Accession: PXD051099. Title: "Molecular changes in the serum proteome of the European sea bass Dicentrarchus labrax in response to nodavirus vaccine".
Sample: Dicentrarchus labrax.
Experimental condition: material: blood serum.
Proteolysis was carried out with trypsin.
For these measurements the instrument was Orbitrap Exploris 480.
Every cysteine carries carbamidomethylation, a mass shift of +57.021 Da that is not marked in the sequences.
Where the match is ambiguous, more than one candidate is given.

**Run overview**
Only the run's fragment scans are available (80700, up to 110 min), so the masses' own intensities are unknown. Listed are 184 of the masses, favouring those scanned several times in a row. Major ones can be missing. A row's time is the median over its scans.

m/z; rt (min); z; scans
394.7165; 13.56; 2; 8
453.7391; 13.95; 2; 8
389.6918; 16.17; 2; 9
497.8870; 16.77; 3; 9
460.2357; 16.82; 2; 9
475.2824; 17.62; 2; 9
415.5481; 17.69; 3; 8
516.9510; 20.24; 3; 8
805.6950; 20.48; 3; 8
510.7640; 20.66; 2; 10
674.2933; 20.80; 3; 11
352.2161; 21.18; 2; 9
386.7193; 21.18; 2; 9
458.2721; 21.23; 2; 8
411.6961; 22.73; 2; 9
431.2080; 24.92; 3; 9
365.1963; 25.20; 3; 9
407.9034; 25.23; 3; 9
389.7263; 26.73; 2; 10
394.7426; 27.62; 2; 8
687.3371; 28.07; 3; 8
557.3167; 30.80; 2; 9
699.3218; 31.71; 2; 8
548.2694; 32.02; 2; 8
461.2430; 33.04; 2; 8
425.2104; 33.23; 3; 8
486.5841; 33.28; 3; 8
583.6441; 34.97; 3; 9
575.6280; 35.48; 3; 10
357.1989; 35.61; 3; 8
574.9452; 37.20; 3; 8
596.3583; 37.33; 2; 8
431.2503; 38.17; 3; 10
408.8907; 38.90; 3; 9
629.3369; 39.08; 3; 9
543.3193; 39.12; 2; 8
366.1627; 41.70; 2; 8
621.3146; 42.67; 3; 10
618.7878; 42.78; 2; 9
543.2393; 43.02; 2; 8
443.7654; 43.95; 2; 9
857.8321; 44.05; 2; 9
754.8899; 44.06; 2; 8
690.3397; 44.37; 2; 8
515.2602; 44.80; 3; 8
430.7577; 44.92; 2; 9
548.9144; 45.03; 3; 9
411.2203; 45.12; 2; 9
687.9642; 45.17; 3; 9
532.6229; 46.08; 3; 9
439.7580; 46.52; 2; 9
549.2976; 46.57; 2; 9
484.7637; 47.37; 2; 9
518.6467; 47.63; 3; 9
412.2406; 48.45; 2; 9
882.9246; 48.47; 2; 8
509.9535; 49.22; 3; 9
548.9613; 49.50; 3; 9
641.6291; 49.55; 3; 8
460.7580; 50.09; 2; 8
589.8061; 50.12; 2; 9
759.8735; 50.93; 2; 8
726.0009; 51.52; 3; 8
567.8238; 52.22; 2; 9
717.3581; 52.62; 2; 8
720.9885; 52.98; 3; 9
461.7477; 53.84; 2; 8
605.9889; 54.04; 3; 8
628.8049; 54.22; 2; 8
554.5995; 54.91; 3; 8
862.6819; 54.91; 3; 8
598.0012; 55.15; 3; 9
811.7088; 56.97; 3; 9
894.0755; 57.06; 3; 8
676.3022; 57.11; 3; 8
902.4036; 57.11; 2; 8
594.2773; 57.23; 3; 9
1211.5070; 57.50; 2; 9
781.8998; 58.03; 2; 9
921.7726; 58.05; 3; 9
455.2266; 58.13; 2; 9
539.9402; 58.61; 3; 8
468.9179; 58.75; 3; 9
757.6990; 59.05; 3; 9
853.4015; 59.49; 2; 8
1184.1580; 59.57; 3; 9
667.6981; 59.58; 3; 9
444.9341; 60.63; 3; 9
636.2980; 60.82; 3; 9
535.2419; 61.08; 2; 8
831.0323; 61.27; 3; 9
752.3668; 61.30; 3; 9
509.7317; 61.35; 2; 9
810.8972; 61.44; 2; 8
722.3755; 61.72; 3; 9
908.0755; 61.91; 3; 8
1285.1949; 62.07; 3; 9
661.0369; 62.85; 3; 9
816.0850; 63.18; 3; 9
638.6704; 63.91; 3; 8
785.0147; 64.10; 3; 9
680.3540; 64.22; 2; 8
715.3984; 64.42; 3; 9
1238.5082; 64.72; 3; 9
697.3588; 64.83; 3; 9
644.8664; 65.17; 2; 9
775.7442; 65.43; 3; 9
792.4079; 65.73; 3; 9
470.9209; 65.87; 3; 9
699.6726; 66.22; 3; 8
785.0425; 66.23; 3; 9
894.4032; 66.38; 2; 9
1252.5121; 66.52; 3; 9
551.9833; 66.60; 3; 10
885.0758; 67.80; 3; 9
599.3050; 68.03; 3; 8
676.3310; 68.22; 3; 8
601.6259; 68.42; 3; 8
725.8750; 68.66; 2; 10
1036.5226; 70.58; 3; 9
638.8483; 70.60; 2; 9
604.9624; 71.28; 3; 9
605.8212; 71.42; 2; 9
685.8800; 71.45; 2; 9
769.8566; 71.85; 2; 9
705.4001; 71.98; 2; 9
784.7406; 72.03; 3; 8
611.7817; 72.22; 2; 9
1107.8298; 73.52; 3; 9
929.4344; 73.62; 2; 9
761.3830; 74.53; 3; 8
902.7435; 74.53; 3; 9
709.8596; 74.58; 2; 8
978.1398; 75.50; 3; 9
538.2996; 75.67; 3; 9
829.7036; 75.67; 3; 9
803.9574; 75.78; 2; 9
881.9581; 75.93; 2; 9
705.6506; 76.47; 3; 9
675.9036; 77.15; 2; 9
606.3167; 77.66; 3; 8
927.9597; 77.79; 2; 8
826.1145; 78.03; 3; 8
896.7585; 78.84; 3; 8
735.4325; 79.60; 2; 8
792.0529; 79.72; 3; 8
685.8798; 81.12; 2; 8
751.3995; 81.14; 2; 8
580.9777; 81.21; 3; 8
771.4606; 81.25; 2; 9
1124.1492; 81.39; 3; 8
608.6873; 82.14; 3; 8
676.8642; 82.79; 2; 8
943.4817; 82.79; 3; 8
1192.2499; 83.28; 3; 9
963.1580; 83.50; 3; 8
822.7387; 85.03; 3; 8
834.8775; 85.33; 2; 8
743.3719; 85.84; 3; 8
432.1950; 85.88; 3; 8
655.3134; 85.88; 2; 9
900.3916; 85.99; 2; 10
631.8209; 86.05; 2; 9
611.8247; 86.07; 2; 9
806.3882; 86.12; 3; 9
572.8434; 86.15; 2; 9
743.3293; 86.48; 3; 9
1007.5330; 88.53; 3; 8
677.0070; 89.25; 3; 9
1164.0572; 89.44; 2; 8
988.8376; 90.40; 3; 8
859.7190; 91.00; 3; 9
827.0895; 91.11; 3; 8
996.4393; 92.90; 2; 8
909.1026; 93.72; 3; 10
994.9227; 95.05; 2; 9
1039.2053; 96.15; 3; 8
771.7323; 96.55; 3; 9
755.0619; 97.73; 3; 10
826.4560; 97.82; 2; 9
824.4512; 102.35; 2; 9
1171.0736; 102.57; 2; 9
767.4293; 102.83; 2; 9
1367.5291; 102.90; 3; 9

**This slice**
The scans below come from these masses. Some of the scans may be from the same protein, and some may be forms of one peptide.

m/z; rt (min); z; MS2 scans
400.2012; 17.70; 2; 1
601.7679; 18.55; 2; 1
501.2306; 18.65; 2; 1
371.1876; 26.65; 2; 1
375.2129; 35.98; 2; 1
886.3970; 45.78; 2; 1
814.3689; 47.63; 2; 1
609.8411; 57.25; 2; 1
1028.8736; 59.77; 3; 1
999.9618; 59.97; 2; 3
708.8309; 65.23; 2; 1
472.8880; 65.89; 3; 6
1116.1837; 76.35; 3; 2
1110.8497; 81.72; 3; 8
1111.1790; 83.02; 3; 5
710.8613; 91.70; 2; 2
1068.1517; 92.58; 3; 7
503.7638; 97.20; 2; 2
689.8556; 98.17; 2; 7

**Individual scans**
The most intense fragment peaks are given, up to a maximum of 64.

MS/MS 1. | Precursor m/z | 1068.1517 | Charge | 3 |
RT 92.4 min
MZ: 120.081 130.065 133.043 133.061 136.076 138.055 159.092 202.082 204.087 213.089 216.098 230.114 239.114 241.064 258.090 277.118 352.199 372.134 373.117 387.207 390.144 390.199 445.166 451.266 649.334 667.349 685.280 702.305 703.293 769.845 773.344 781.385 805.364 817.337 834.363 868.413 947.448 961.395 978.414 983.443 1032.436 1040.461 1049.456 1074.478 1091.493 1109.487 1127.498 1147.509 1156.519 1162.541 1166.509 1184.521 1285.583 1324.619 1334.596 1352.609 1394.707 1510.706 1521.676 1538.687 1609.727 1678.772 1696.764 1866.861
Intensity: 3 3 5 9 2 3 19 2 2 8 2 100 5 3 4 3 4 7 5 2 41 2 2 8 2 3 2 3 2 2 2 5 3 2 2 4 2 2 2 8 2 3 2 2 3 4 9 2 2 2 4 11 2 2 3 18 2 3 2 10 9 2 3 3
Best match: HTIVSENSDGSGPAWASGLNSNEFELICPN
Estimated confidence: 0.99
Annotated peaks: 230.114 (y2) | 390.144 (y3) | 159.092 (immonium W) | 1352.609 (b14) | 1184.521 (b12) | 1538.687 (b15) | 133.061 (y1) | 1609.727 (b16) | 1127.498 (b11) | 451.266 (b4) | 983.443 (b9) | 213.089 (y2-NH3) | 372.134 (y3-H2O) | 133.043 (immonium C(cam)) | 239.114 (b2) | 373.117 (y3-NH3) | 781.385 (b7) | 258.090 (internal-CP) | 1166.509 (b12-H2O) | 1109.487 (b11-H2O) | 868.413 (b8) | 352.199 (b3) | 120.081 (immonium F) | 1040.461 (b10) | 1866.861 (b19) | 1091.493 (b22²⁺) | 1334.596 (b14-H2O) | 1696.764 (b17) | 805.364 (b16²⁺) | 277.118 (internal-EF) | 1156.519 (a12) | 1324.619 (a14) | 769.845 (b15²⁺) | 1147.509 (b23-NH3²⁺) | 216.098 (internal-ASG) | 387.207 (internal-LIC) | 202.082 (internal-NS) | 649.334 (b6-H2O) | 445.166 (internal-NSNE)

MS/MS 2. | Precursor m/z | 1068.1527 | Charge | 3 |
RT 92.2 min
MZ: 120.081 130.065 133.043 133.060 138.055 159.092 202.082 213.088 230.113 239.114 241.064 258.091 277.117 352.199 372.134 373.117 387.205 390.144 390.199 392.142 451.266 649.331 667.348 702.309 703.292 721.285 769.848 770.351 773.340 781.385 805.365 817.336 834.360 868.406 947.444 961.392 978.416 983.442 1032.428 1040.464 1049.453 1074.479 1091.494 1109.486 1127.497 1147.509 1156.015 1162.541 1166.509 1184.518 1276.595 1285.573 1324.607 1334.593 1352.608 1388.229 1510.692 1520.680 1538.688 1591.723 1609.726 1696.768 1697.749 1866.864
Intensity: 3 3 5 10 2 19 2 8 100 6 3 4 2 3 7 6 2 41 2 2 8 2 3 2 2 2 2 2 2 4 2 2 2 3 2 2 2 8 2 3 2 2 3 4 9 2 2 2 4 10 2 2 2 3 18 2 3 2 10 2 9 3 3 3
The same precursor as scan 1 and at about the same time. Recurring here: scan 1's b16, b16²⁺, b17, b19, b22²⁺, y1, y2 and y3.
Best match: HTIVSENSDGSGPAWASGLNSNEFELICPN
Estimated confidence: 0.99
Annotated peaks: 230.113 (y2) | 390.144 (y3) | 159.092 (immonium W) | 1352.608 (b14) | 1184.518 (b12) | 1538.688 (b15) | 133.060 (y1) | 1127.497 (b11) | 1609.726 (b16) | 451.266 (b4) | 213.088 (y2-NH3) | 983.442 (b9) | 372.134 (y3-H2O) | 239.114 (b2) | 373.117 (y3-NH3) | 133.043 (immonium C(cam)) | 781.385 (b7) | 1166.509 (b12-H2O) | 258.091 (internal-CP) | 1109.486 (b11-H2O) | 1040.464 (b10) | 1696.768 (b17) | 1866.864 (b19) | 352.199 (b3) | 1091.494 (b22²⁺) | 1334.593 (b14-H2O) | 667.348 (b6) | 1510.692 (a15) | 120.081 (immonium F) | 805.365 (b16²⁺) | 1324.607 (a14) | 277.117 (internal-EF) | 770.351 (b15²⁺ 13C) | 390.199 (internal-FEL) | 769.848 (b15²⁺) | 387.205 (internal-LIC) | 1520.680 (b15-H2O) | 1156.015 (b23²⁺) | 202.082 (internal-NS) | 1591.723 (b16-H2O) | 1147.509 (b23-NH3²⁺) | 649.331 (b6-H2O)

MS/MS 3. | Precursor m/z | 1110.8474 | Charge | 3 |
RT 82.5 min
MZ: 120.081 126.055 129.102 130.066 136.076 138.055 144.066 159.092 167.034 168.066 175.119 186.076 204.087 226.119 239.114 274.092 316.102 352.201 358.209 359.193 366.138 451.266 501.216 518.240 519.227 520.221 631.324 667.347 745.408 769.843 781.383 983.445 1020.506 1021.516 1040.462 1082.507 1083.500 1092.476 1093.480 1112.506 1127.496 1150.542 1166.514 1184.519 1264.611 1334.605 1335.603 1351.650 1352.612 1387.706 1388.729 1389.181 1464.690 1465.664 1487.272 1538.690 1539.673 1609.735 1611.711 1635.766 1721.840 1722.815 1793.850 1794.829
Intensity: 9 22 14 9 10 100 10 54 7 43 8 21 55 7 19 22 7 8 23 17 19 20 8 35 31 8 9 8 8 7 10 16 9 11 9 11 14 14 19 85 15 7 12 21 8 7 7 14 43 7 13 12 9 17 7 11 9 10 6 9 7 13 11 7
Compared with scan 2, the neutral mass is about 128.08 Da heavier. The peaks in common include that scan's b9, b10, b11, b12, b14, b15, b15²⁺ and b16. Shifted by that mass: scan 2's y3 to 518.240 (y4 here).
Best match: HTIVSENSDGSGPAWASGLNSNEFELICPNK
Estimated confidence: 0.99
Annotated peaks: 159.092 (immonium W) | 1352.612 (b14) | 518.240 (y4) | 358.209 (y3) | 1184.519 (b12) | 451.266 (b4) | 239.114 (b2) | 983.445 (b9) | 1127.496 (b11) | 129.102 (y1-H2O) | 1166.514 (b12-H2O) | 1538.690 (b15) | 781.383 (b7) | 1609.735 (b16) | 1464.690 (y12) | 120.081 (immonium F) | 1040.462 (b10) | 631.324 (y5) | 667.347 (b6) | 352.201 (b3) | 501.216 (y4-NH3) | 226.119 (internal-GPA) | 1335.603 (b14-H2O 13C) | 1334.605 (b14-H2O) | 769.843 (b15²⁺)

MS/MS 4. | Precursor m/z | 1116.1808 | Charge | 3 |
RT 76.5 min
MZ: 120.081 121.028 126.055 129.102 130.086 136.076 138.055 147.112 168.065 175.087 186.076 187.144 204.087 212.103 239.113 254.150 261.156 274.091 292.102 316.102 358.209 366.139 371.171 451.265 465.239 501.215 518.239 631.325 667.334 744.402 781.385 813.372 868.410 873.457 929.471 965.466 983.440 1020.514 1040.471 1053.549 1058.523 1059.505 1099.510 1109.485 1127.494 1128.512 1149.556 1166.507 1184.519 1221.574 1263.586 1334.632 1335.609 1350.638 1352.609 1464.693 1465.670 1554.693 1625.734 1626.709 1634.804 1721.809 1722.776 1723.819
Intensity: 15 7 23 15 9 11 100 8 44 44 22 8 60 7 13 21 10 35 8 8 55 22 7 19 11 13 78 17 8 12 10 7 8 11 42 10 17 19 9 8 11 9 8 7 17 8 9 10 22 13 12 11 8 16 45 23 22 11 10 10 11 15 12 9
Relative to scan 3, the neutral mass is about 16.00 Da heavier. Shared peaks include that scan's b10, b11, b12, b14, y3, y4, y5 and y12. Moved by the same mass: scan 3's b15 to 1554.693, b16 to 1625.734.
Best match: HTIVSENSDGSGPAW(ox)ASGLNSNEFELICPNK
Estimated confidence: 0.75
Other contenders: another sequence or form [0.25]
Annotated peaks: 518.239 (y4) | 358.209 (y3) | 1352.609 (b14) | 1464.693 (y12) | 1184.519 (b12) | 1020.514 (y8) | 451.265 (b4) | 983.440 (b9) | 1127.494 (b11) | 631.325 (y5) | 1350.638 (y11) | 1721.809 (y15) | 129.102 (y1-H2O) | 120.081 (immonium F) | 239.113 (b2) | 501.215 (y4-NH3) | 744.402 (y6) | 1263.586 (y10) | 1554.693 (b15) | 1634.804 (y14) | 873.457 (y7) | 261.156 (y2) | 781.385 (b7) | 1625.734 (b16) | 1166.507 (b12-H2O) | 130.086 (y1-NH3) | 1040.471 (b10) | 1149.556 (y9) | 1099.510 (b22²⁺) | 147.112 (y1) | 868.410 (b8) | 667.334 (b6) | 1109.485 (b11-H2O) | 813.372 (b16²⁺) | 212.103 (internal-PN) | 371.171 (internal-PAW(ox))

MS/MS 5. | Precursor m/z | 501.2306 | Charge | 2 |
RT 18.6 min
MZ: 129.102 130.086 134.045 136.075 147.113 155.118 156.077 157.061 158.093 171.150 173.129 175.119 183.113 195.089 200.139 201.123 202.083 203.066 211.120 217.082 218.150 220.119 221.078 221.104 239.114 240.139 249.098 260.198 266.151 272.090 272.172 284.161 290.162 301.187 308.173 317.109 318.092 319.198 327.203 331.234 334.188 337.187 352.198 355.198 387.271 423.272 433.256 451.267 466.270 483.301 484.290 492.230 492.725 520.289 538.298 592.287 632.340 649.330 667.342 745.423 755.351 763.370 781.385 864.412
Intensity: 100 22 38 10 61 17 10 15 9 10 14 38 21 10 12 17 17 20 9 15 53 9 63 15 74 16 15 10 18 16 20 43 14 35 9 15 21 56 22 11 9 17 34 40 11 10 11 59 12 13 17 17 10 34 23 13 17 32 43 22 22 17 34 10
Against scan 1, the neutral mass is about 2200.99 Da lighter. The peaks in common include scan 1's b2, b3, b4 and b7.
Best match: HTIVSENSD
Estimated confidence: 0.99
Annotated peaks: 239.114 (b2) | 221.078 (y2) | 451.267 (b4) | 667.342 (b6) | 134.045 (y1) | 520.289 (b5-H2O) | 352.198 (b3) | 781.385 (b7) | 649.330 (b6-H2O) | 538.298 (b5) | 318.092 (y3-NH3) | 203.066 (y2-H2O) | 492.230 (p-H2O²⁺) | 763.370 (b7-H2O) | 317.109 (y3-H2O) | 221.104 (b2-H2O) | 433.256 (b4-H2O) | 423.272 (a4) | 211.120 (a2) | 334.188 (b3-H2O)

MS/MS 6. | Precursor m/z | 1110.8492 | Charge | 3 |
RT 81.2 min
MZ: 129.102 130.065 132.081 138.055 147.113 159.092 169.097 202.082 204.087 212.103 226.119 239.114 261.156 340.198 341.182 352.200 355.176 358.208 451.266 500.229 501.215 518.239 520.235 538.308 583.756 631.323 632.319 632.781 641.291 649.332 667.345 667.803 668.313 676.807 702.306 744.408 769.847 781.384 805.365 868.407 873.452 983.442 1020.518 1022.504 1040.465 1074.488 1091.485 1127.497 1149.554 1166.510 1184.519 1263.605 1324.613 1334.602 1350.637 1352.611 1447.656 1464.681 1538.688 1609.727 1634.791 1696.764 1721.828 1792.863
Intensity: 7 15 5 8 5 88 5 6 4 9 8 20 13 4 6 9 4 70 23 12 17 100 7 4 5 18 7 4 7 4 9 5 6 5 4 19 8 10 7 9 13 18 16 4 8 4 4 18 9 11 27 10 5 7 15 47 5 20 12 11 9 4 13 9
The same precursor as scan 3. Shared peaks include that scan's b14, b15, b15²⁺, b16, y3, y4, y5 and y12.
Best match: HTIVSENSDGSGPAWASGLNSNEFELICPNK
Estimated confidence: 0.99
Annotated peaks: 518.239 (y4) | 159.092 (immonium W) | 358.208 (y3) | 1352.611 (b14) | 1184.519 (b12) | 451.266 (b4) | 1464.681 (y12) | 239.114 (b2) | 744.408 (y6) | 631.323 (y5) | 983.442 (b9) | 1127.497 (b11) | 501.215 (y4-NH3) | 1020.518 (y8) | 1350.637 (y11) | 1721.828 (y15) | 873.452 (y7) | 261.156 (y2) | 500.229 (y4-H2O) | 1538.688 (b15) | 1609.727 (b16) | 1166.510 (b12-H2O) | 781.384 (b7) | 1263.605 (y10) | 212.103 (internal-PN) | 1792.863 (y16) | 352.200 (b3) | 1634.791 (y14) | 1149.554 (y9) | 667.345 (b6) | 226.119 (internal-GPA) | 769.847 (b15²⁺) | 1040.465 (b10) | 129.102 (y1-H2O) | 1334.602 (b14-H2O) | 641.291 (b13²⁺) | 805.365 (b16²⁺) | 202.082 (internal-NS) | 341.182 (y3-NH3) | 147.113 (y1) | 1324.613 (a14) | 1447.656 (y12-NH3) | 667.803 (b14-H2O²⁺) | 676.807 (b14²⁺) | 583.756 (b12-H2O²⁺) | 169.097 (internal-PA) | 649.332 (b6-H2O) | 355.176 (internal-PAW) | 1091.485 (b22²⁺) | 340.198 (y3-H2O) | 632.781 (b13-NH3²⁺) | 1696.764 (b17)

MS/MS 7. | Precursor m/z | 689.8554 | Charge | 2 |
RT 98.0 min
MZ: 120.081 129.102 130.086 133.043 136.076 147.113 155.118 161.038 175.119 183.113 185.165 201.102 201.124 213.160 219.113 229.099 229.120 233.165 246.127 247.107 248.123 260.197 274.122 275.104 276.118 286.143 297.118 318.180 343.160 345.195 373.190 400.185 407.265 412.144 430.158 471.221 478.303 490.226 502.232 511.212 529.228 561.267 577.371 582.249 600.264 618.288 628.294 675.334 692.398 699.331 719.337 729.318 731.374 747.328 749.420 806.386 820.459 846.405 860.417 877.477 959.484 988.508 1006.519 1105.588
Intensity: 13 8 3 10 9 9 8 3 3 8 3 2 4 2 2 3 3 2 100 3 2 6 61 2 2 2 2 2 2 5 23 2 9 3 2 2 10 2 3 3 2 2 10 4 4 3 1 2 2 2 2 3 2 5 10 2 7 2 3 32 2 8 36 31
Best match: CLVEGAGDVAFIK
Estimated confidence: 0.99
Annotated peaks: 246.127 (a2) | 274.122 (b2) | 1006.519 (y10) | 877.477 (y9) | 1105.588 (y11) | 373.190 (b3) | 120.081 (immonium F) | 478.303 (y4) | 133.043 (a1) | 577.371 (y5) | 749.420 (y7) | 407.265 (y3) | 147.113 (y1) | 129.102 (y1-H2O) | 988.508 (y10-H2O) | 820.459 (y8) | 260.197 (y2) | 345.195 (a3) | 201.124 (internal-VE-CO) | 185.165 (internal-LV-CO) | 130.086 (y1-NH3) | 502.232 (b4) | 229.120 (internal-VE) | 692.398 (y6) | 219.113 (internal-AF) | 318.180 (internal-VAF) | 213.160 (internal-LV) | 343.160 (internal-AGDV)

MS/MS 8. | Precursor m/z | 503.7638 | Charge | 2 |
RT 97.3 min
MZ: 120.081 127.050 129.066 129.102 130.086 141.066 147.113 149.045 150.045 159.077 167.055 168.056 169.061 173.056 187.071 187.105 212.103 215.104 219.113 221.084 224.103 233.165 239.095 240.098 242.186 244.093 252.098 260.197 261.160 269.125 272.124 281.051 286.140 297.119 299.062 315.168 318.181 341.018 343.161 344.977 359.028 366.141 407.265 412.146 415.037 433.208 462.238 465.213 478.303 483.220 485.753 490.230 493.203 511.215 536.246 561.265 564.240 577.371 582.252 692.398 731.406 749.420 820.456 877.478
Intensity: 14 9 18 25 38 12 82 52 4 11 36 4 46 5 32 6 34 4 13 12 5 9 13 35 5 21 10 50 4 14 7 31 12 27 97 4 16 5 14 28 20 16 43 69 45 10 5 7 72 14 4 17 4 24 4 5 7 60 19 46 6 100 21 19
Compared with scan 7, the neutral mass is about 372.18 Da lighter. Shared peaks include that scan's y2, y3, y4, y5, y6, y7, y8 and y9.
Best match: EGAGDVAFIK
Estimated confidence: 0.99
Annotated peaks: 749.420 (y7) | 147.113 (y1) | 478.303 (y4) | 412.146 (b5-H2O) | 577.371 (y5) | 260.197 (y2) | 169.061 (b2-H2O) | 692.398 (y6) | 407.265 (y3) | 130.086 (y1-NH3) | 240.098 (b3-H2O) | 187.071 (b2) | 297.119 (b4-H2O) | 129.102 (y1-H2O) | 511.215 (b6-H2O) | 244.093 (internal-AGD) | 820.456 (y8) | 582.252 (b7-H2O) | 877.478 (y9) | 129.066 (internal-GA) | 318.181 (internal-VAF) | 343.161 (internal-AGDV) | 120.081 (immonium F) | 219.113 (internal-AF) | 286.140 (internal-DVA) | 159.077 (a2) | 433.208 (internal-DVAF) | 233.165 (internal-FI-CO) | 272.124 (internal-GDV) | 731.406 (y7-H2O) | 173.056 (internal-GD) | 242.186 (y2-H2O) | 261.160 (internal-FI) | 215.104 (internal-DV)

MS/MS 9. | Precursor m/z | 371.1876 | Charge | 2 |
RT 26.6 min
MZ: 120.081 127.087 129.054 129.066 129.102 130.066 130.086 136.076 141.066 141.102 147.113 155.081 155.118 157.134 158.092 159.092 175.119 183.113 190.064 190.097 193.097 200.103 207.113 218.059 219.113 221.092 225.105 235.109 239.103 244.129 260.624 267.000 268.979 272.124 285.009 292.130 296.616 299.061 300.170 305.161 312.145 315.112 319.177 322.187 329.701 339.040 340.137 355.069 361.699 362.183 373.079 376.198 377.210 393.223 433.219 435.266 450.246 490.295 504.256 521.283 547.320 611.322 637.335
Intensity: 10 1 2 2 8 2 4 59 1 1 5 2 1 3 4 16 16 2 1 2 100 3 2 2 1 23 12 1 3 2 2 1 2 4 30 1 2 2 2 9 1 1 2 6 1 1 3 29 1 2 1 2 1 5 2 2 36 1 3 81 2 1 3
Best match: GYAGAFR
Estimated confidence: 0.98
Annotated peaks: 193.097 (a2) | 521.283 (y5) | 136.076 (immonium Y) | 450.246 (y4) | 221.092 (b2) | 175.119 (y1) | 120.081 (immonium F) | 305.161 (y2-NH3) | 322.187 (y2) | 393.223 (y3) | 158.092 (y1-NH3) | 504.256 (y5-NH3) | 200.103 (internal-AGA) | 207.113 (internal-YA-CO) | 362.183 (p-H2O²⁺) | 433.219 (y4-NH3) | 376.198 (y3-NH3) | 129.066 (internal-AG) | 292.130 (b3) | 219.113 (internal-AF) | 235.109 (internal-YA)

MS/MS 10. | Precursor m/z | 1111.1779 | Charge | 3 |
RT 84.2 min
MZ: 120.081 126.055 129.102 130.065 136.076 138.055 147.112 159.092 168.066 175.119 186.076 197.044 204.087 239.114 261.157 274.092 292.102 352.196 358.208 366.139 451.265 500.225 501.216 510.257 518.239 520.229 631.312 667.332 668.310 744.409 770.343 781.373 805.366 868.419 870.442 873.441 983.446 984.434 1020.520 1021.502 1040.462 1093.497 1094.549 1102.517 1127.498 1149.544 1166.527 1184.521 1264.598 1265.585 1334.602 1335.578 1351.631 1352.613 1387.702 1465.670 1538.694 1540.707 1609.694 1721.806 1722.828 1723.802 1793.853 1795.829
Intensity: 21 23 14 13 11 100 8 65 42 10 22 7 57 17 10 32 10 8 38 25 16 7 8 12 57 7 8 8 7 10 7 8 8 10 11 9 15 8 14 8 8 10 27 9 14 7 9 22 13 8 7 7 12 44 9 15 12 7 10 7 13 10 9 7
Against scan 6, this peptide measures about 0.99 Da heavier. Shared peaks include scan 6's y2, y3, y4, y5, y6, y7, y8 and y9. Moved by the same mass: scan 6's y10 to 1264.598, y11 to 1351.631, y12 to 1465.670, y15 to 1722.828, y16 to 1793.853.
Best match: HTIVSENSDGSGPAWASGLNSN(deam)EFELICPNK
Estimated confidence: 0.98
Annotated peaks: 159.092 (immonium W) | 518.239 (y4) | 1352.613 (b14) | 358.208 (y3) | 1184.521 (b12) | 120.081 (immonium F) | 239.114 (b2) | 451.265 (b4) | 1465.670 (y12) | 983.446 (b9) | 1127.498 (b11) | 129.102 (y1-H2O) | 1020.520 (y8) | 1264.598 (y10) | 1722.828 (y15) | 1351.631 (y11) | 1538.694 (b15) | 1609.694 (b16) | 261.157 (y2) | 868.419 (b8) | 744.409 (y6) | 1793.853 (y16) | 1166.527 (b12-H2O) | 873.441 (y7) | 501.216 (y4-NH3) | 147.112 (y1) | 805.366 (b16²⁺) | 1040.462 (b10) | 631.312 (y5) | 667.332 (b6) | 781.373 (b7) | 352.196 (b3) | 1149.544 (y9) | 1335.578 (b14-NH3) | 1334.602 (b14-H2O)

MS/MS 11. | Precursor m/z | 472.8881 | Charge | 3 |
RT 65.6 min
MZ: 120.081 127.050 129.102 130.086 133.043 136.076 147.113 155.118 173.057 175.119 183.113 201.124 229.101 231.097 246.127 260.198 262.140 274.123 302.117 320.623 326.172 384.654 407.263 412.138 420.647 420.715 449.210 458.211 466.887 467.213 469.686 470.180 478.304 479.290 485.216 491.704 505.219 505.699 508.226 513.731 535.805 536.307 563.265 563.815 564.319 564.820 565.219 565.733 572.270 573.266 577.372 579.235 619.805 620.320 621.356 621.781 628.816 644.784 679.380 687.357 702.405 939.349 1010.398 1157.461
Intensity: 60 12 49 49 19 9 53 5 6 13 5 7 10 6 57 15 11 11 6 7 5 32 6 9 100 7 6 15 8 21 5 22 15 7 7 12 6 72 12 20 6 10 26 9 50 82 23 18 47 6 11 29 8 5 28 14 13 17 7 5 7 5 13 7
Compared with scan 7, this peptide measures about 37.95 Da heavier. Recurring here: scan 7's b2, y1, y2, y3, y4 and y5.
Best match: CLVEGAGDVAFIK and a calcium ion in place of two protons (+37.947 Da), position not fixed by the fragments
Estimated confidence: 0.90
Annotated peaks: 120.081 (immonium F) | 246.127 (a2) | 147.113 (y1) | 129.102 (y1-H2O) | 130.086 (y1-NH3) | 572.270 (y11²⁺) | 563.265 (y11-H2O²⁺) | 467.213 (p-NH3³⁺) | 513.731 (y10-H2O²⁺) | 133.043 (a1) | 478.304 (y4) | 260.198 (y2) | 1010.398 (b10) | 628.816 (y12²⁺) | 274.123 (b2) | 577.372 (y5) | 619.805 (y12-H2O²⁺) | 466.887 (p-H2O³⁺) | 1157.461 (b11) | 407.263 (y3) | 939.349 (b9)

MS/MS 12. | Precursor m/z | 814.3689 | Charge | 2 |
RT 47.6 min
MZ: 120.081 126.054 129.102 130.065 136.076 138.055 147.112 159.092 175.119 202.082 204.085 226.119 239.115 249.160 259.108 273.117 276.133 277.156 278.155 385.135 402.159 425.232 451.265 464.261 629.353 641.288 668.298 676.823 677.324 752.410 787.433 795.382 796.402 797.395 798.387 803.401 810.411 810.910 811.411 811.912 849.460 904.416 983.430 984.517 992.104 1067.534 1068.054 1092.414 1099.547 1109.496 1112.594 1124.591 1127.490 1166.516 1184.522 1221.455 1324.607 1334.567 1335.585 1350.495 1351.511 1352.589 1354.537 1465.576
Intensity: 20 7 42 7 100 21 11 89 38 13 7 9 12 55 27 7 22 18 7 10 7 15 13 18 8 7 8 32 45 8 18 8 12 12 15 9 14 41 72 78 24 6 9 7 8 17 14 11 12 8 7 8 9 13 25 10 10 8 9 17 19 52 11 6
Against scan 1, the neutral mass is about 1574.71 Da lighter. The peaks in common include that scan's b2, b4, b9, b11, b12 and b14.
Best match: HTIVSENSDGSGPAWA
Estimated confidence: 0.85
Other contenders: another sequence or form [0.15]
Annotated peaks: 159.092 (immonium W) | 1352.589 (b14) | 1184.522 (b12) | 276.133 (y2) | 202.082 (internal-GSG) | 1166.516 (b12-H2O) | 451.265 (b4) | 239.115 (b2) | 1324.607 (a14) | 1127.490 (b11) | 983.430 (b9) | 1335.585 (b14-NH3) | 226.119 (internal-GPA) | 1109.496 (b11-H2O) | 668.298 (b14-NH3²⁺) | 641.288 (b13²⁺)

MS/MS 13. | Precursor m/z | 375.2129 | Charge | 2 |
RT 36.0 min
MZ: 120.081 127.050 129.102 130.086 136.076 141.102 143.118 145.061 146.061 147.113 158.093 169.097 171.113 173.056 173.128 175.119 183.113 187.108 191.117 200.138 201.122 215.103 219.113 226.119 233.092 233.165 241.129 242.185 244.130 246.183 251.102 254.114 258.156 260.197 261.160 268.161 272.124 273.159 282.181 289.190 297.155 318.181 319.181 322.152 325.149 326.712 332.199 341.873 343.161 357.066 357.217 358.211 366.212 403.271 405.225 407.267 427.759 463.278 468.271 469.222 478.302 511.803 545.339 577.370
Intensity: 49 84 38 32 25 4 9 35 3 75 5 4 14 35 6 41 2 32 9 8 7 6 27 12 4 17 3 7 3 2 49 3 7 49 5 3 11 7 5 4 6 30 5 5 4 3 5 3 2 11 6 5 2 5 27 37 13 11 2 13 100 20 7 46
Relative to scan 8, the neutral mass is about 257.10 Da lighter. Recurring here: that scan's y1, y2, y3, y4 and y5.
Best match: GDVAFIK
Estimated confidence: 0.98
Annotated peaks: 478.302 (y4) | 147.113 (y1) | 120.081 (immonium F) | 260.197 (y2) | 577.370 (y5) | 129.102 (y1-H2O) | 407.267 (y3) | 145.061 (a2) | 173.056 (b2) | 130.086 (y1-NH3) | 187.108 (internal-DV-CO) | 318.181 (internal-VAF) | 219.113 (internal-AF) | 233.165 (internal-FI-CO) | 171.113 (internal-VA) | 272.124 (b3) | 143.118 (internal-VA-CO) | 191.117 (internal-AF-CO) | 242.185 (y2-H2O) | 215.103 (internal-DV) | 261.160 (internal-FI) | 332.199 (internal-AFI) | 289.190 (y5²⁺) | 325.149 (b4-H2O) | 254.114 (b3-H2O) | 244.130 (a3) | 343.161 (b4)

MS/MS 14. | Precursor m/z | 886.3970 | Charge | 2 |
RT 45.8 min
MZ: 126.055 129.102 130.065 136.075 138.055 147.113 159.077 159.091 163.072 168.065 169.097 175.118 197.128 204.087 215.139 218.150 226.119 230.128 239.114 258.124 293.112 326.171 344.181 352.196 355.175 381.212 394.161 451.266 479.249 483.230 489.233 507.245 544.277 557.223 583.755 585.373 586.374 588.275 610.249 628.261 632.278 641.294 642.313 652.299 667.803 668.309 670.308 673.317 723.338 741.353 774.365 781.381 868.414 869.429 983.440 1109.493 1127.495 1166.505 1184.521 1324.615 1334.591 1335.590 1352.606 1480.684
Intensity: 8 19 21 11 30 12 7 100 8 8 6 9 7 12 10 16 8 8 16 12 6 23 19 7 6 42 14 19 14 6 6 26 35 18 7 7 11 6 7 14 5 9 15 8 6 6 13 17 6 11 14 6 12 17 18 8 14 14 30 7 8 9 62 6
Relative to scan 12, the neutral mass is about 144.06 Da heavier. Recurring here: that scan's b2, b4, b9, b11, b12, b13²⁺ and b14.
Best match: HTIVSENSDGSGPAWASG
Estimated confidence: 0.99
Annotated peaks: 159.091 (immonium W) | 1352.606 (b14) | 1184.521 (b12) | 451.266 (b4) | 983.440 (b9) | 239.114 (b2) | 1127.495 (b11) | 1166.505 (b12-H2O) | 868.414 (b8) | 641.294 (b13²⁺) | 1335.590 (b14-NH3) | 1334.591 (b14-H2O) | 163.072 (y2) | 226.119 (internal-GPA) | 1109.493 (b11-H2O) | 583.755 (b12-H2O²⁺) | 352.196 (b3) | 1324.615 (a14) | 781.381 (b7) | 668.309 (b14-H2O²⁺ 13C) | 355.175 (internal-PAW) | 667.803 (b14-H2O²⁺) | 588.275 (y6) | 632.278 (b13-H2O²⁺)

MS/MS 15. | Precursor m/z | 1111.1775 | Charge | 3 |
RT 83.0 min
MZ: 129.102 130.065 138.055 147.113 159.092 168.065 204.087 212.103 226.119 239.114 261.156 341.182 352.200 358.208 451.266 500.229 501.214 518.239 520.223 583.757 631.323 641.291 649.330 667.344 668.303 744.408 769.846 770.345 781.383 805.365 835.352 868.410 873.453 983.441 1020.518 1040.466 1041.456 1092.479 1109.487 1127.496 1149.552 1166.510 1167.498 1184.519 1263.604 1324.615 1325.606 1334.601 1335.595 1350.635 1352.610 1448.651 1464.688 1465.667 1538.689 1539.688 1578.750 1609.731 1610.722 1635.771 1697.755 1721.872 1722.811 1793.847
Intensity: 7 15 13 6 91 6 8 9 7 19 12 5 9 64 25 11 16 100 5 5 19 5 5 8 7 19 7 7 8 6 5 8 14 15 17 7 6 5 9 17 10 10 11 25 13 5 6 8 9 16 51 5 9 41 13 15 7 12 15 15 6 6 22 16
Same precursor as scan 10. A modification may sit on another residue here, which would move the fragments between the two sites. Shared peaks include scan 10's y5, y6, y7, y8, y9, y12, y15 and y16.
Best match: HTIVSENSDGSGPAWASGLN(deam)SNEFELICPNK
Estimated confidence: 0.98
Annotated peaks: 518.239 (y4) | 159.092 (immonium W) | 358.208 (y3) | 1352.610 (b14) | 1465.667 (y12) | 451.266 (b4) | 1184.519 (b12) | 1722.811 (y15) | 631.323 (y5) | 744.408 (y6) | 239.114 (b2) | 1127.496 (b11) | 1020.518 (y8) | 1793.847 (y16) | 501.214 (y4-NH3) | 1350.635 (y11) | 1635.771 (y14) | 983.441 (b9) | 1539.688 (b15 13C) | 1610.722 (b16 13C) | 873.453 (y7) | 1263.604 (y10) | 1538.689 (b15) | 1609.731 (b16) | 261.156 (y2) | 500.229 (y4-H2O) | 1167.498 (b12-NH3) | 1166.510 (b12-H2O) | 1149.552 (y9) | 1109.487 (b11-H2O) | 352.200 (b3) | 212.103 (internal-PN) | 1335.595 (b14-H2O 13C) | 781.383 (b7) | 868.410 (b8) | 667.344 (b6) | 1334.601 (b14-H2O) | 226.119 (internal-GPA) | 129.102 (y1-H2O) | 770.345 (b15²⁺ 13C) | 1578.750 (y13) | 769.846 (b15²⁺) | 1040.466 (b10) | 805.365 (b16²⁺) | 147.113 (y1) | 341.182 (y3-NH3) | 583.757 (b12-H2O²⁺) | 641.291 (b13²⁺) | 1324.615 (a14) | 649.330 (b6-H2O)

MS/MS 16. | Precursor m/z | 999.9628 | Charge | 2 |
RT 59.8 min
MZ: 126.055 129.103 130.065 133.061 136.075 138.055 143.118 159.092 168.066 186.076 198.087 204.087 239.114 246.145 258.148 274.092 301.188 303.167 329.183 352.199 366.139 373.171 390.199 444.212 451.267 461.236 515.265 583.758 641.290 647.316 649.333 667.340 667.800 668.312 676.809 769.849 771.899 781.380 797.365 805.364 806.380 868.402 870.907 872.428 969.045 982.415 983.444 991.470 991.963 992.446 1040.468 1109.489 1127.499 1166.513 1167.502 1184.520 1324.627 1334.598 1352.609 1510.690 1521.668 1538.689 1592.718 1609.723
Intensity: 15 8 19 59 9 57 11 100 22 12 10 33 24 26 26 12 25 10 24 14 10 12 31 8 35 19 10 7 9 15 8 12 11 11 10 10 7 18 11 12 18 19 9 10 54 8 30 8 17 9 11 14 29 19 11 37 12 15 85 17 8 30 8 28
Relative to scan 14, the neutral mass is about 227.13 Da heavier. Recurring here: scan 14's b3, b4, b7, b9, b11, b12, b13²⁺ and b14. Moved by the same mass: that scan's y2 to 390.199 (y4 here).
Best match: HTIVSENSDGSGPAWASGLN
Estimated confidence: 0.99
Annotated peaks: 159.092 (immonium W) | 1352.609 (b14) | 133.061 (y1) | 1184.520 (b12) | 451.267 (b4) | 390.199 (y4) | 983.444 (b9) | 1538.689 (b15) | 1127.499 (b11) | 1609.723 (b16) | 258.148 (internal-SGL) | 246.145 (y2) | 239.114 (b2) | 329.183 (internal-ASGL) | 461.236 (y5) | 1166.513 (b12-H2O) | 781.380 (b7) | 1510.690 (a15) | 647.316 (y6) | 1334.598 (b14-H2O) | 1109.489 (b11-H2O) | 352.199 (b3) | 667.340 (b6) | 805.364 (b16²⁺) | 373.171 (y4-NH3) | 1040.468 (b10) | 1167.502 (b12-NH3) | 667.800 (b14-H2O²⁺) | 303.167 (y3) | 676.809 (b14²⁺) | 872.428 (y9) | 769.849 (b15²⁺) | 641.290 (b13²⁺) | 1521.668 (b15-NH3) | 649.333 (b6-H2O) | 444.212 (y5-NH3) | 583.758 (b12-H2O²⁺)

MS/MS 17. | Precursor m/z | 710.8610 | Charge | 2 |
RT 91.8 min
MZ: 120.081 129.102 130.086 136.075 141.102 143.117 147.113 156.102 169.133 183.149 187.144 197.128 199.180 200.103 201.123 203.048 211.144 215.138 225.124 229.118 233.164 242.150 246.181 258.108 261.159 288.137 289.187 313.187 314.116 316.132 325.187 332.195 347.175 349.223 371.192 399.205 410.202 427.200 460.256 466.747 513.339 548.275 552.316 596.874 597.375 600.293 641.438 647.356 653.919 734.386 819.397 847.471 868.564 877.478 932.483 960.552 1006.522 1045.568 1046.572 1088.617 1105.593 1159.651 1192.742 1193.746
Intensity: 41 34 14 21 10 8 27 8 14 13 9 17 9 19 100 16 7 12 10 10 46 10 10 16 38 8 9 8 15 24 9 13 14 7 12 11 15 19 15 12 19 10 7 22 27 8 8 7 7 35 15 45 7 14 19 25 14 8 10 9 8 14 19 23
Best match: (ac)-CLVEGAGDVAFIK
Estimated confidence: 0.40
Other contenders: another sequence or form [0.60]
Annotated peaks: 120.081 (immonium F) | 129.102 (y1-H2O) | 147.113 (y1) | 316.132 (b2) | 203.048 (b1) | 1006.522 (y10) | 877.478 (y9) | 130.086 (y1-NH3) | 1105.593 (y11) | 288.137 (a2)

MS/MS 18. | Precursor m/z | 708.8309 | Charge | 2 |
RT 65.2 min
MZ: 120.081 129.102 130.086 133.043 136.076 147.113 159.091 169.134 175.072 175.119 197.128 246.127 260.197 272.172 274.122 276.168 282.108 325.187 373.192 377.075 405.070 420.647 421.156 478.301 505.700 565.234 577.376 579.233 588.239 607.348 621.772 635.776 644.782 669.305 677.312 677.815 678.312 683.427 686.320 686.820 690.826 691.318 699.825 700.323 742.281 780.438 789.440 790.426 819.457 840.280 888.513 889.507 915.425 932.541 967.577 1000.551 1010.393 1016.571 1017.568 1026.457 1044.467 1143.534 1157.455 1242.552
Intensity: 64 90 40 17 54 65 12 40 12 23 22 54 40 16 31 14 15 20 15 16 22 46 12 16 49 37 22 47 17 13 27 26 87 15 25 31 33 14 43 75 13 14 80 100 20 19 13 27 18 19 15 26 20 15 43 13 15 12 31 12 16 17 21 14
Same neutral mass as scan 11, at another charge and at about the same time. A modification may sit on another residue here, which would move the fragments between the two sites. The peaks in common include scan 11's b2, b10, b11, y1, y2, y4 and y5.
Best match: CLVEGAGDVAFIK + a calcium ion in place of two protons (+37.947 Da) (site open)
Estimated confidence: 0.90
Annotated peaks: 700.323 (p-NH3²⁺) | 129.102 (y1-H2O) | 699.825 (p-H2O²⁺) | 147.113 (y1) | 120.081 (immonium F) | 246.127 (a2) | 260.197 (y2) | 130.086 (y1-NH3) | 274.122 (b2) | 577.376 (y5) | 1157.455 (b11) | 915.425 (y9) | 840.280 (b8) | 1143.534 (y11) | 133.043 (a1) | 478.301 (y4) | 1044.467 (y10) | 373.192 (b3) | 1010.393 (b10) | 669.305 (b7-H2O) | 1026.457 (y10-H2O)

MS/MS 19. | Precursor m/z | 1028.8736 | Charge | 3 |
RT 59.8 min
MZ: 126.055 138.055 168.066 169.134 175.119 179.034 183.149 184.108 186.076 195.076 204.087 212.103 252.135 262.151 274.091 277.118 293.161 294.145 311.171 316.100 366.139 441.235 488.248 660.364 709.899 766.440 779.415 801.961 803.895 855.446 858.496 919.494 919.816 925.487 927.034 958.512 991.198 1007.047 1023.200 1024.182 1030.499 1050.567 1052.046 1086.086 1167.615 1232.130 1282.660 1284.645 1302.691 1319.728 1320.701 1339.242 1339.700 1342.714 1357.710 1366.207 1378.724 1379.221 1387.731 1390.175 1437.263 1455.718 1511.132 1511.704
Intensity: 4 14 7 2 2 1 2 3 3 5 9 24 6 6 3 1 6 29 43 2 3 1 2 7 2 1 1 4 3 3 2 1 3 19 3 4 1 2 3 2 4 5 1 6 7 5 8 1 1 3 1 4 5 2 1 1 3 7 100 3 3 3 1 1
Best match: NPVPITEYASCHLALVPAHAVVTRPESR
Estimated confidence: 0.99
Annotated peaks: 1387.731 (y25²⁺) | 311.171 (b3) | 294.145 (b3-NH3) | 212.103 (b2) | 925.487 (y25³⁺) | 1282.660 (y23²⁺) | 1379.221 (y25-NH3²⁺) | 1167.615 (y21²⁺) | 660.364 (y12²⁺) | 293.161 (b3-H2O) | 1086.086 (y20²⁺) | 262.151 (y2) | 1050.567 (y19²⁺) | 195.076 (b2-NH3) | 1232.130 (y22²⁺) | 801.961 (y15²⁺) | 958.512 (y26³⁺) | 1437.263 (y26²⁺) | 1378.724 (y25-H2O²⁺) | 184.108 (a2) | 927.034 (y17²⁺) | 1319.728 (y12) | 1023.200 (p-NH3³⁺) | 1007.047 (y18²⁺) | 709.899 (y13²⁺) | 488.248 (y4) | 858.496 (y16²⁺) | 175.119 (y1) | 1302.691 (y12-NH3) | 766.440 (y14²⁺) | 441.235 (internal-PITE)

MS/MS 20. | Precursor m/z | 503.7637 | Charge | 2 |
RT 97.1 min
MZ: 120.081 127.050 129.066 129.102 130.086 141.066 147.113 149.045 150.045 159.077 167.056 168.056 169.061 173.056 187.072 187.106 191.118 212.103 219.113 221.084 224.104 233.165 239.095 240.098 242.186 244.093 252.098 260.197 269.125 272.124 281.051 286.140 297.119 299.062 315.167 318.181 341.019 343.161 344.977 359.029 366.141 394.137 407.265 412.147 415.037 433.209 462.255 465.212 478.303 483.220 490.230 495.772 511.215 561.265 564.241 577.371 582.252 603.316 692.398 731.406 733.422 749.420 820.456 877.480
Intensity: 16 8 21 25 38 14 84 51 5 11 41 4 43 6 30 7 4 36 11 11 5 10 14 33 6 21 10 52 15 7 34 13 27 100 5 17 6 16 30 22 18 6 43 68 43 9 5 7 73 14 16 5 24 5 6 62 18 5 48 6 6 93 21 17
The same precursor as scan 8 and at about the same time. Recurring here: that scan's y2, y3, y4, y5, y6, y7, y8 and y9.
Best match: EGAGDVAFIK
Estimated confidence: 0.99
Annotated peaks: 749.420 (y7) | 147.113 (y1) | 478.303 (y4) | 412.147 (b5-H2O) | 577.371 (y5) | 260.197 (y2) | 692.398 (y6) | 407.265 (y3) | 169.061 (b2-H2O) | 130.086 (y1-NH3) | 240.098 (b3-H2O) | 187.072 (b2) | 297.119 (b4-H2O) | 129.102 (y1-H2O) | 511.215 (b6-H2O) | 129.066 (internal-GA) | 244.093 (internal-AGD) | 820.456 (y8) | 582.252 (b7-H2O) | 877.480 (y9) | 318.181 (internal-VAF) | 120.081 (immonium F) | 343.161 (internal-AGDV) | 286.140 (internal-DVA) | 219.113 (internal-AF) | 159.077 (a2) | 433.209 (internal-DVAF) | 272.124 (internal-GDV) | 731.406 (y7-H2O) | 242.186 (y2-H2O) | 173.056 (internal-GD) | 191.118 (internal-AF-CO)

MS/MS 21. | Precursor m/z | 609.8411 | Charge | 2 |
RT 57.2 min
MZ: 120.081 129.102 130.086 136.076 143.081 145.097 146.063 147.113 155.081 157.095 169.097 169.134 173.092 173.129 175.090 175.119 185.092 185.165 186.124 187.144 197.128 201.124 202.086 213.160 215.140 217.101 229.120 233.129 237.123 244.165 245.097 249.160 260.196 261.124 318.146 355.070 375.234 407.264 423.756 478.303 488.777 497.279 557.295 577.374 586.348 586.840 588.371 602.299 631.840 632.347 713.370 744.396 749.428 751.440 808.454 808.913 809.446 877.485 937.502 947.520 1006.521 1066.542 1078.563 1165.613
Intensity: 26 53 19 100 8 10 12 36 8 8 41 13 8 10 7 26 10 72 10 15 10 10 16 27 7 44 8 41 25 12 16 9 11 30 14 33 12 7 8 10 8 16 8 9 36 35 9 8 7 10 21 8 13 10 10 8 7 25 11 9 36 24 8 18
Against scan 7, this peptide measures about 160.03 Da lighter. The peaks in common include scan 7's y1, y2, y3, y4, y5, y7, y9 and y10. Shifted by that mass: scan 7's b3 to 213.160 (b2 here).
Best match: LVEGAGDVAFIK
Estimated confidence: 0.99
Annotated peaks: 185.165 (a2) | 129.102 (y1-H2O) | 147.113 (y1) | 1006.521 (y10) | 213.160 (b2) | 120.081 (immonium F) | 877.485 (y9) | 130.086 (y1-NH3) | 749.428 (y7) | 260.196 (y2) | 478.303 (y4) | 577.374 (y5) | 407.264 (y3)

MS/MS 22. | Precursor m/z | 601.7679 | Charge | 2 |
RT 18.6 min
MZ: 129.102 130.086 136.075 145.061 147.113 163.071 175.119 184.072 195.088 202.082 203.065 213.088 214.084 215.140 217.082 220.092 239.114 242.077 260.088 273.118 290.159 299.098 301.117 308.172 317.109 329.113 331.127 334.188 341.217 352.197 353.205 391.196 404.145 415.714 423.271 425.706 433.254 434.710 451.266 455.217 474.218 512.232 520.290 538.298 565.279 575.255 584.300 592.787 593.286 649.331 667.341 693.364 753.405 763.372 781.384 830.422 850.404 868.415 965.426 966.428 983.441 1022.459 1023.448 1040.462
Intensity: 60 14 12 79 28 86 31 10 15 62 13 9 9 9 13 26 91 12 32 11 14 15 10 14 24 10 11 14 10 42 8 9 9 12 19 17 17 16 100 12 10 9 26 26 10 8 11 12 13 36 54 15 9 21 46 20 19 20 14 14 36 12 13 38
Compared with scan 5, the neutral mass is about 201.07 Da heavier. The peaks in common include that scan's b2, b3, b4, b5, b6 and b7.
Best match: HTIVSENSDGSG
Estimated confidence: 0.99
Annotated peaks: 451.266 (b4) | 239.114 (b2) | 163.071 (y2) | 145.061 (y2-H2O) | 202.082 (y3-H2O) | 667.341 (b6) | 781.384 (b7) | 352.197 (b3) | 1040.462 (b10) | 983.441 (b9) | 649.331 (b6-H2O) | 260.088 (internal-SDG) | 220.092 (y3) | 520.290 (b5-H2O) | 538.298 (b5) | 317.109 (y4-H2O) | 763.372 (b7-H2O) | 868.415 (b8) | 423.271 (a4) | 850.404 (b8-H2O) | 433.254 (b4-H2O) | 425.706 (b8-H2O²⁺) | 434.710 (b8²⁺) | 334.188 (b3-H2O) | 966.428 (b9-H2O 13C) | 965.426 (b9-H2O) | 203.065 (internal-SD) | 217.082 (internal-SE) | 1022.459 (b10-H2O) | 242.077 (internal-SDG-H2O) | 331.127 (internal-SEN) | 391.196 (b7²⁺) | 404.145 (y5-H2O) | 215.140 (internal-TI)

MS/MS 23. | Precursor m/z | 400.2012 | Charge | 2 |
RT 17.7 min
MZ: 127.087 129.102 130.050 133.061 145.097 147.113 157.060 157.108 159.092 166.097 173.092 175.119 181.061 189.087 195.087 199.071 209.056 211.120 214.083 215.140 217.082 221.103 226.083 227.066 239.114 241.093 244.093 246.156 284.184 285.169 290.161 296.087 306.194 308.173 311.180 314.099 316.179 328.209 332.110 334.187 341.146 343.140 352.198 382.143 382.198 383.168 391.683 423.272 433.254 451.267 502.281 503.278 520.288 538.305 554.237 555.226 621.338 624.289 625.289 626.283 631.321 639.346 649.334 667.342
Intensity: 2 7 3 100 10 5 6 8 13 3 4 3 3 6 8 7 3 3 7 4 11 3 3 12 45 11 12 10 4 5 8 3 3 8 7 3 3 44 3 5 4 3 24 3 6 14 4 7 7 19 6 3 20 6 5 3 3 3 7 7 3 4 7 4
Against scan 5, this peptide measures about 202.06 Da lighter. The peaks in common include that scan's b2, b3, b4 and b6.
Best match: HTIVSEN
Estimated confidence: 0.98
Annotated peaks: 133.061 (y1) | 239.114 (b2) | 352.198 (b3) | 520.288 (b5-H2O) | 451.267 (b4) | 244.093 (y2-H2O) | 217.082 (internal-SE) | 199.071 (internal-SE-H2O) | 649.334 (b6-H2O) | 433.254 (b4-H2O) | 423.272 (a4) | 189.087 (internal-SE-CO) | 334.187 (b3-H2O) | 391.683 (p-NH3²⁺) | 215.140 (internal-TI) | 667.342 (b6) | 639.346 (a6) | 211.120 (a2) | 221.103 (b2-H2O) | 332.110 (y3-NH3)

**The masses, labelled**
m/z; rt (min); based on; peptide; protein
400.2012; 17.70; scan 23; HTIVSEN; Serotransferrin (A0A8C4EEN9)
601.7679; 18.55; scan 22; HTIVSENSDGSG; Serotransferrin (A0A8C4EEN9)
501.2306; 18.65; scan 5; HTIVSENSD; Serotransferrin (A0A8C4EEN9)
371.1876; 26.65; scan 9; GYAGAFR; Serotransferrin (A0A8C4EEN9)
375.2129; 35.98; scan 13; GDVAFIK; Serotransferrin (A0A8C4EEN9)
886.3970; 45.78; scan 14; HTIVSENSDGSGPAWASG; Serotransferrin (A0A8C4EEN9)
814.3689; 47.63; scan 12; HTIVSENSDGSGPAWA; Serotransferrin (A0A8C4EEN9)
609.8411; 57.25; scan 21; LVEGAGDVAFIK; Serotransferrin (A0A8C4EEN9)
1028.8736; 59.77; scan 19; NPVPITEYASCHLALVPAHAVVTRPESR; Serotransferrin (A0A8C4EEN9)
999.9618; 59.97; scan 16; HTIVSENSDGSGPAWASGLN; Serotransferrin (A0A8C4EEN9)
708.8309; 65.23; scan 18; CLVEGAGDVAFIK plus a calcium ion in place of two protons (+37.947 Da), site not determined; Serotransferrin (A0A8C4EEN9)
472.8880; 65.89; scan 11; CLVEGAGDVAFIK with a calcium ion in place of two protons (+37.947 Da) (unlocalised); Serotransferrin (A0A8C4EEN9)
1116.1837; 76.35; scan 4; HTIVSENSDGSGPAW(ox)ASGLNSNEFELICPNK (uncertain); Serotransferrin (A0A8C4EEN9), if the peptide is right
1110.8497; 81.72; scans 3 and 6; HTIVSENSDGSGPAWASGLNSNEFELICPNK; Serotransferrin (A0A8C4EEN9)
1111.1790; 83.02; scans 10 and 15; HTIVSENSDGSGPAWASGLN(deam)SNEFELICPNK; Serotransferrin (A0A8C4EEN9)
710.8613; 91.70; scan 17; (ac)-CLVEGAGDVAFIK (only a guess); Serotransferrin (A0A8C4EEN9), if the peptide is right
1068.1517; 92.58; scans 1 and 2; HTIVSENSDGSGPAWASGLNSNEFELICPN; Serotransferrin (A0A8C4EEN9)
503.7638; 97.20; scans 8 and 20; EGAGDVAFIK; Serotransferrin (A0A8C4EEN9)
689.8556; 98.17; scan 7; CLVEGAGDVAFIK; Serotransferrin (A0A8C4EEN9)

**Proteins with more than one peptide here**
- Scans 1, 2, 3, 5, 6, 7, 8, 9, 10, 11, 12, 13, 14, 15, 16, 18, 19, 20, 21, 22 and 23: 14 peptides of Serotransferrin (A0A8C4EEN9). These scans cover residues 517-595 of its 685 residues. Scans 4 and 17 may belong here too.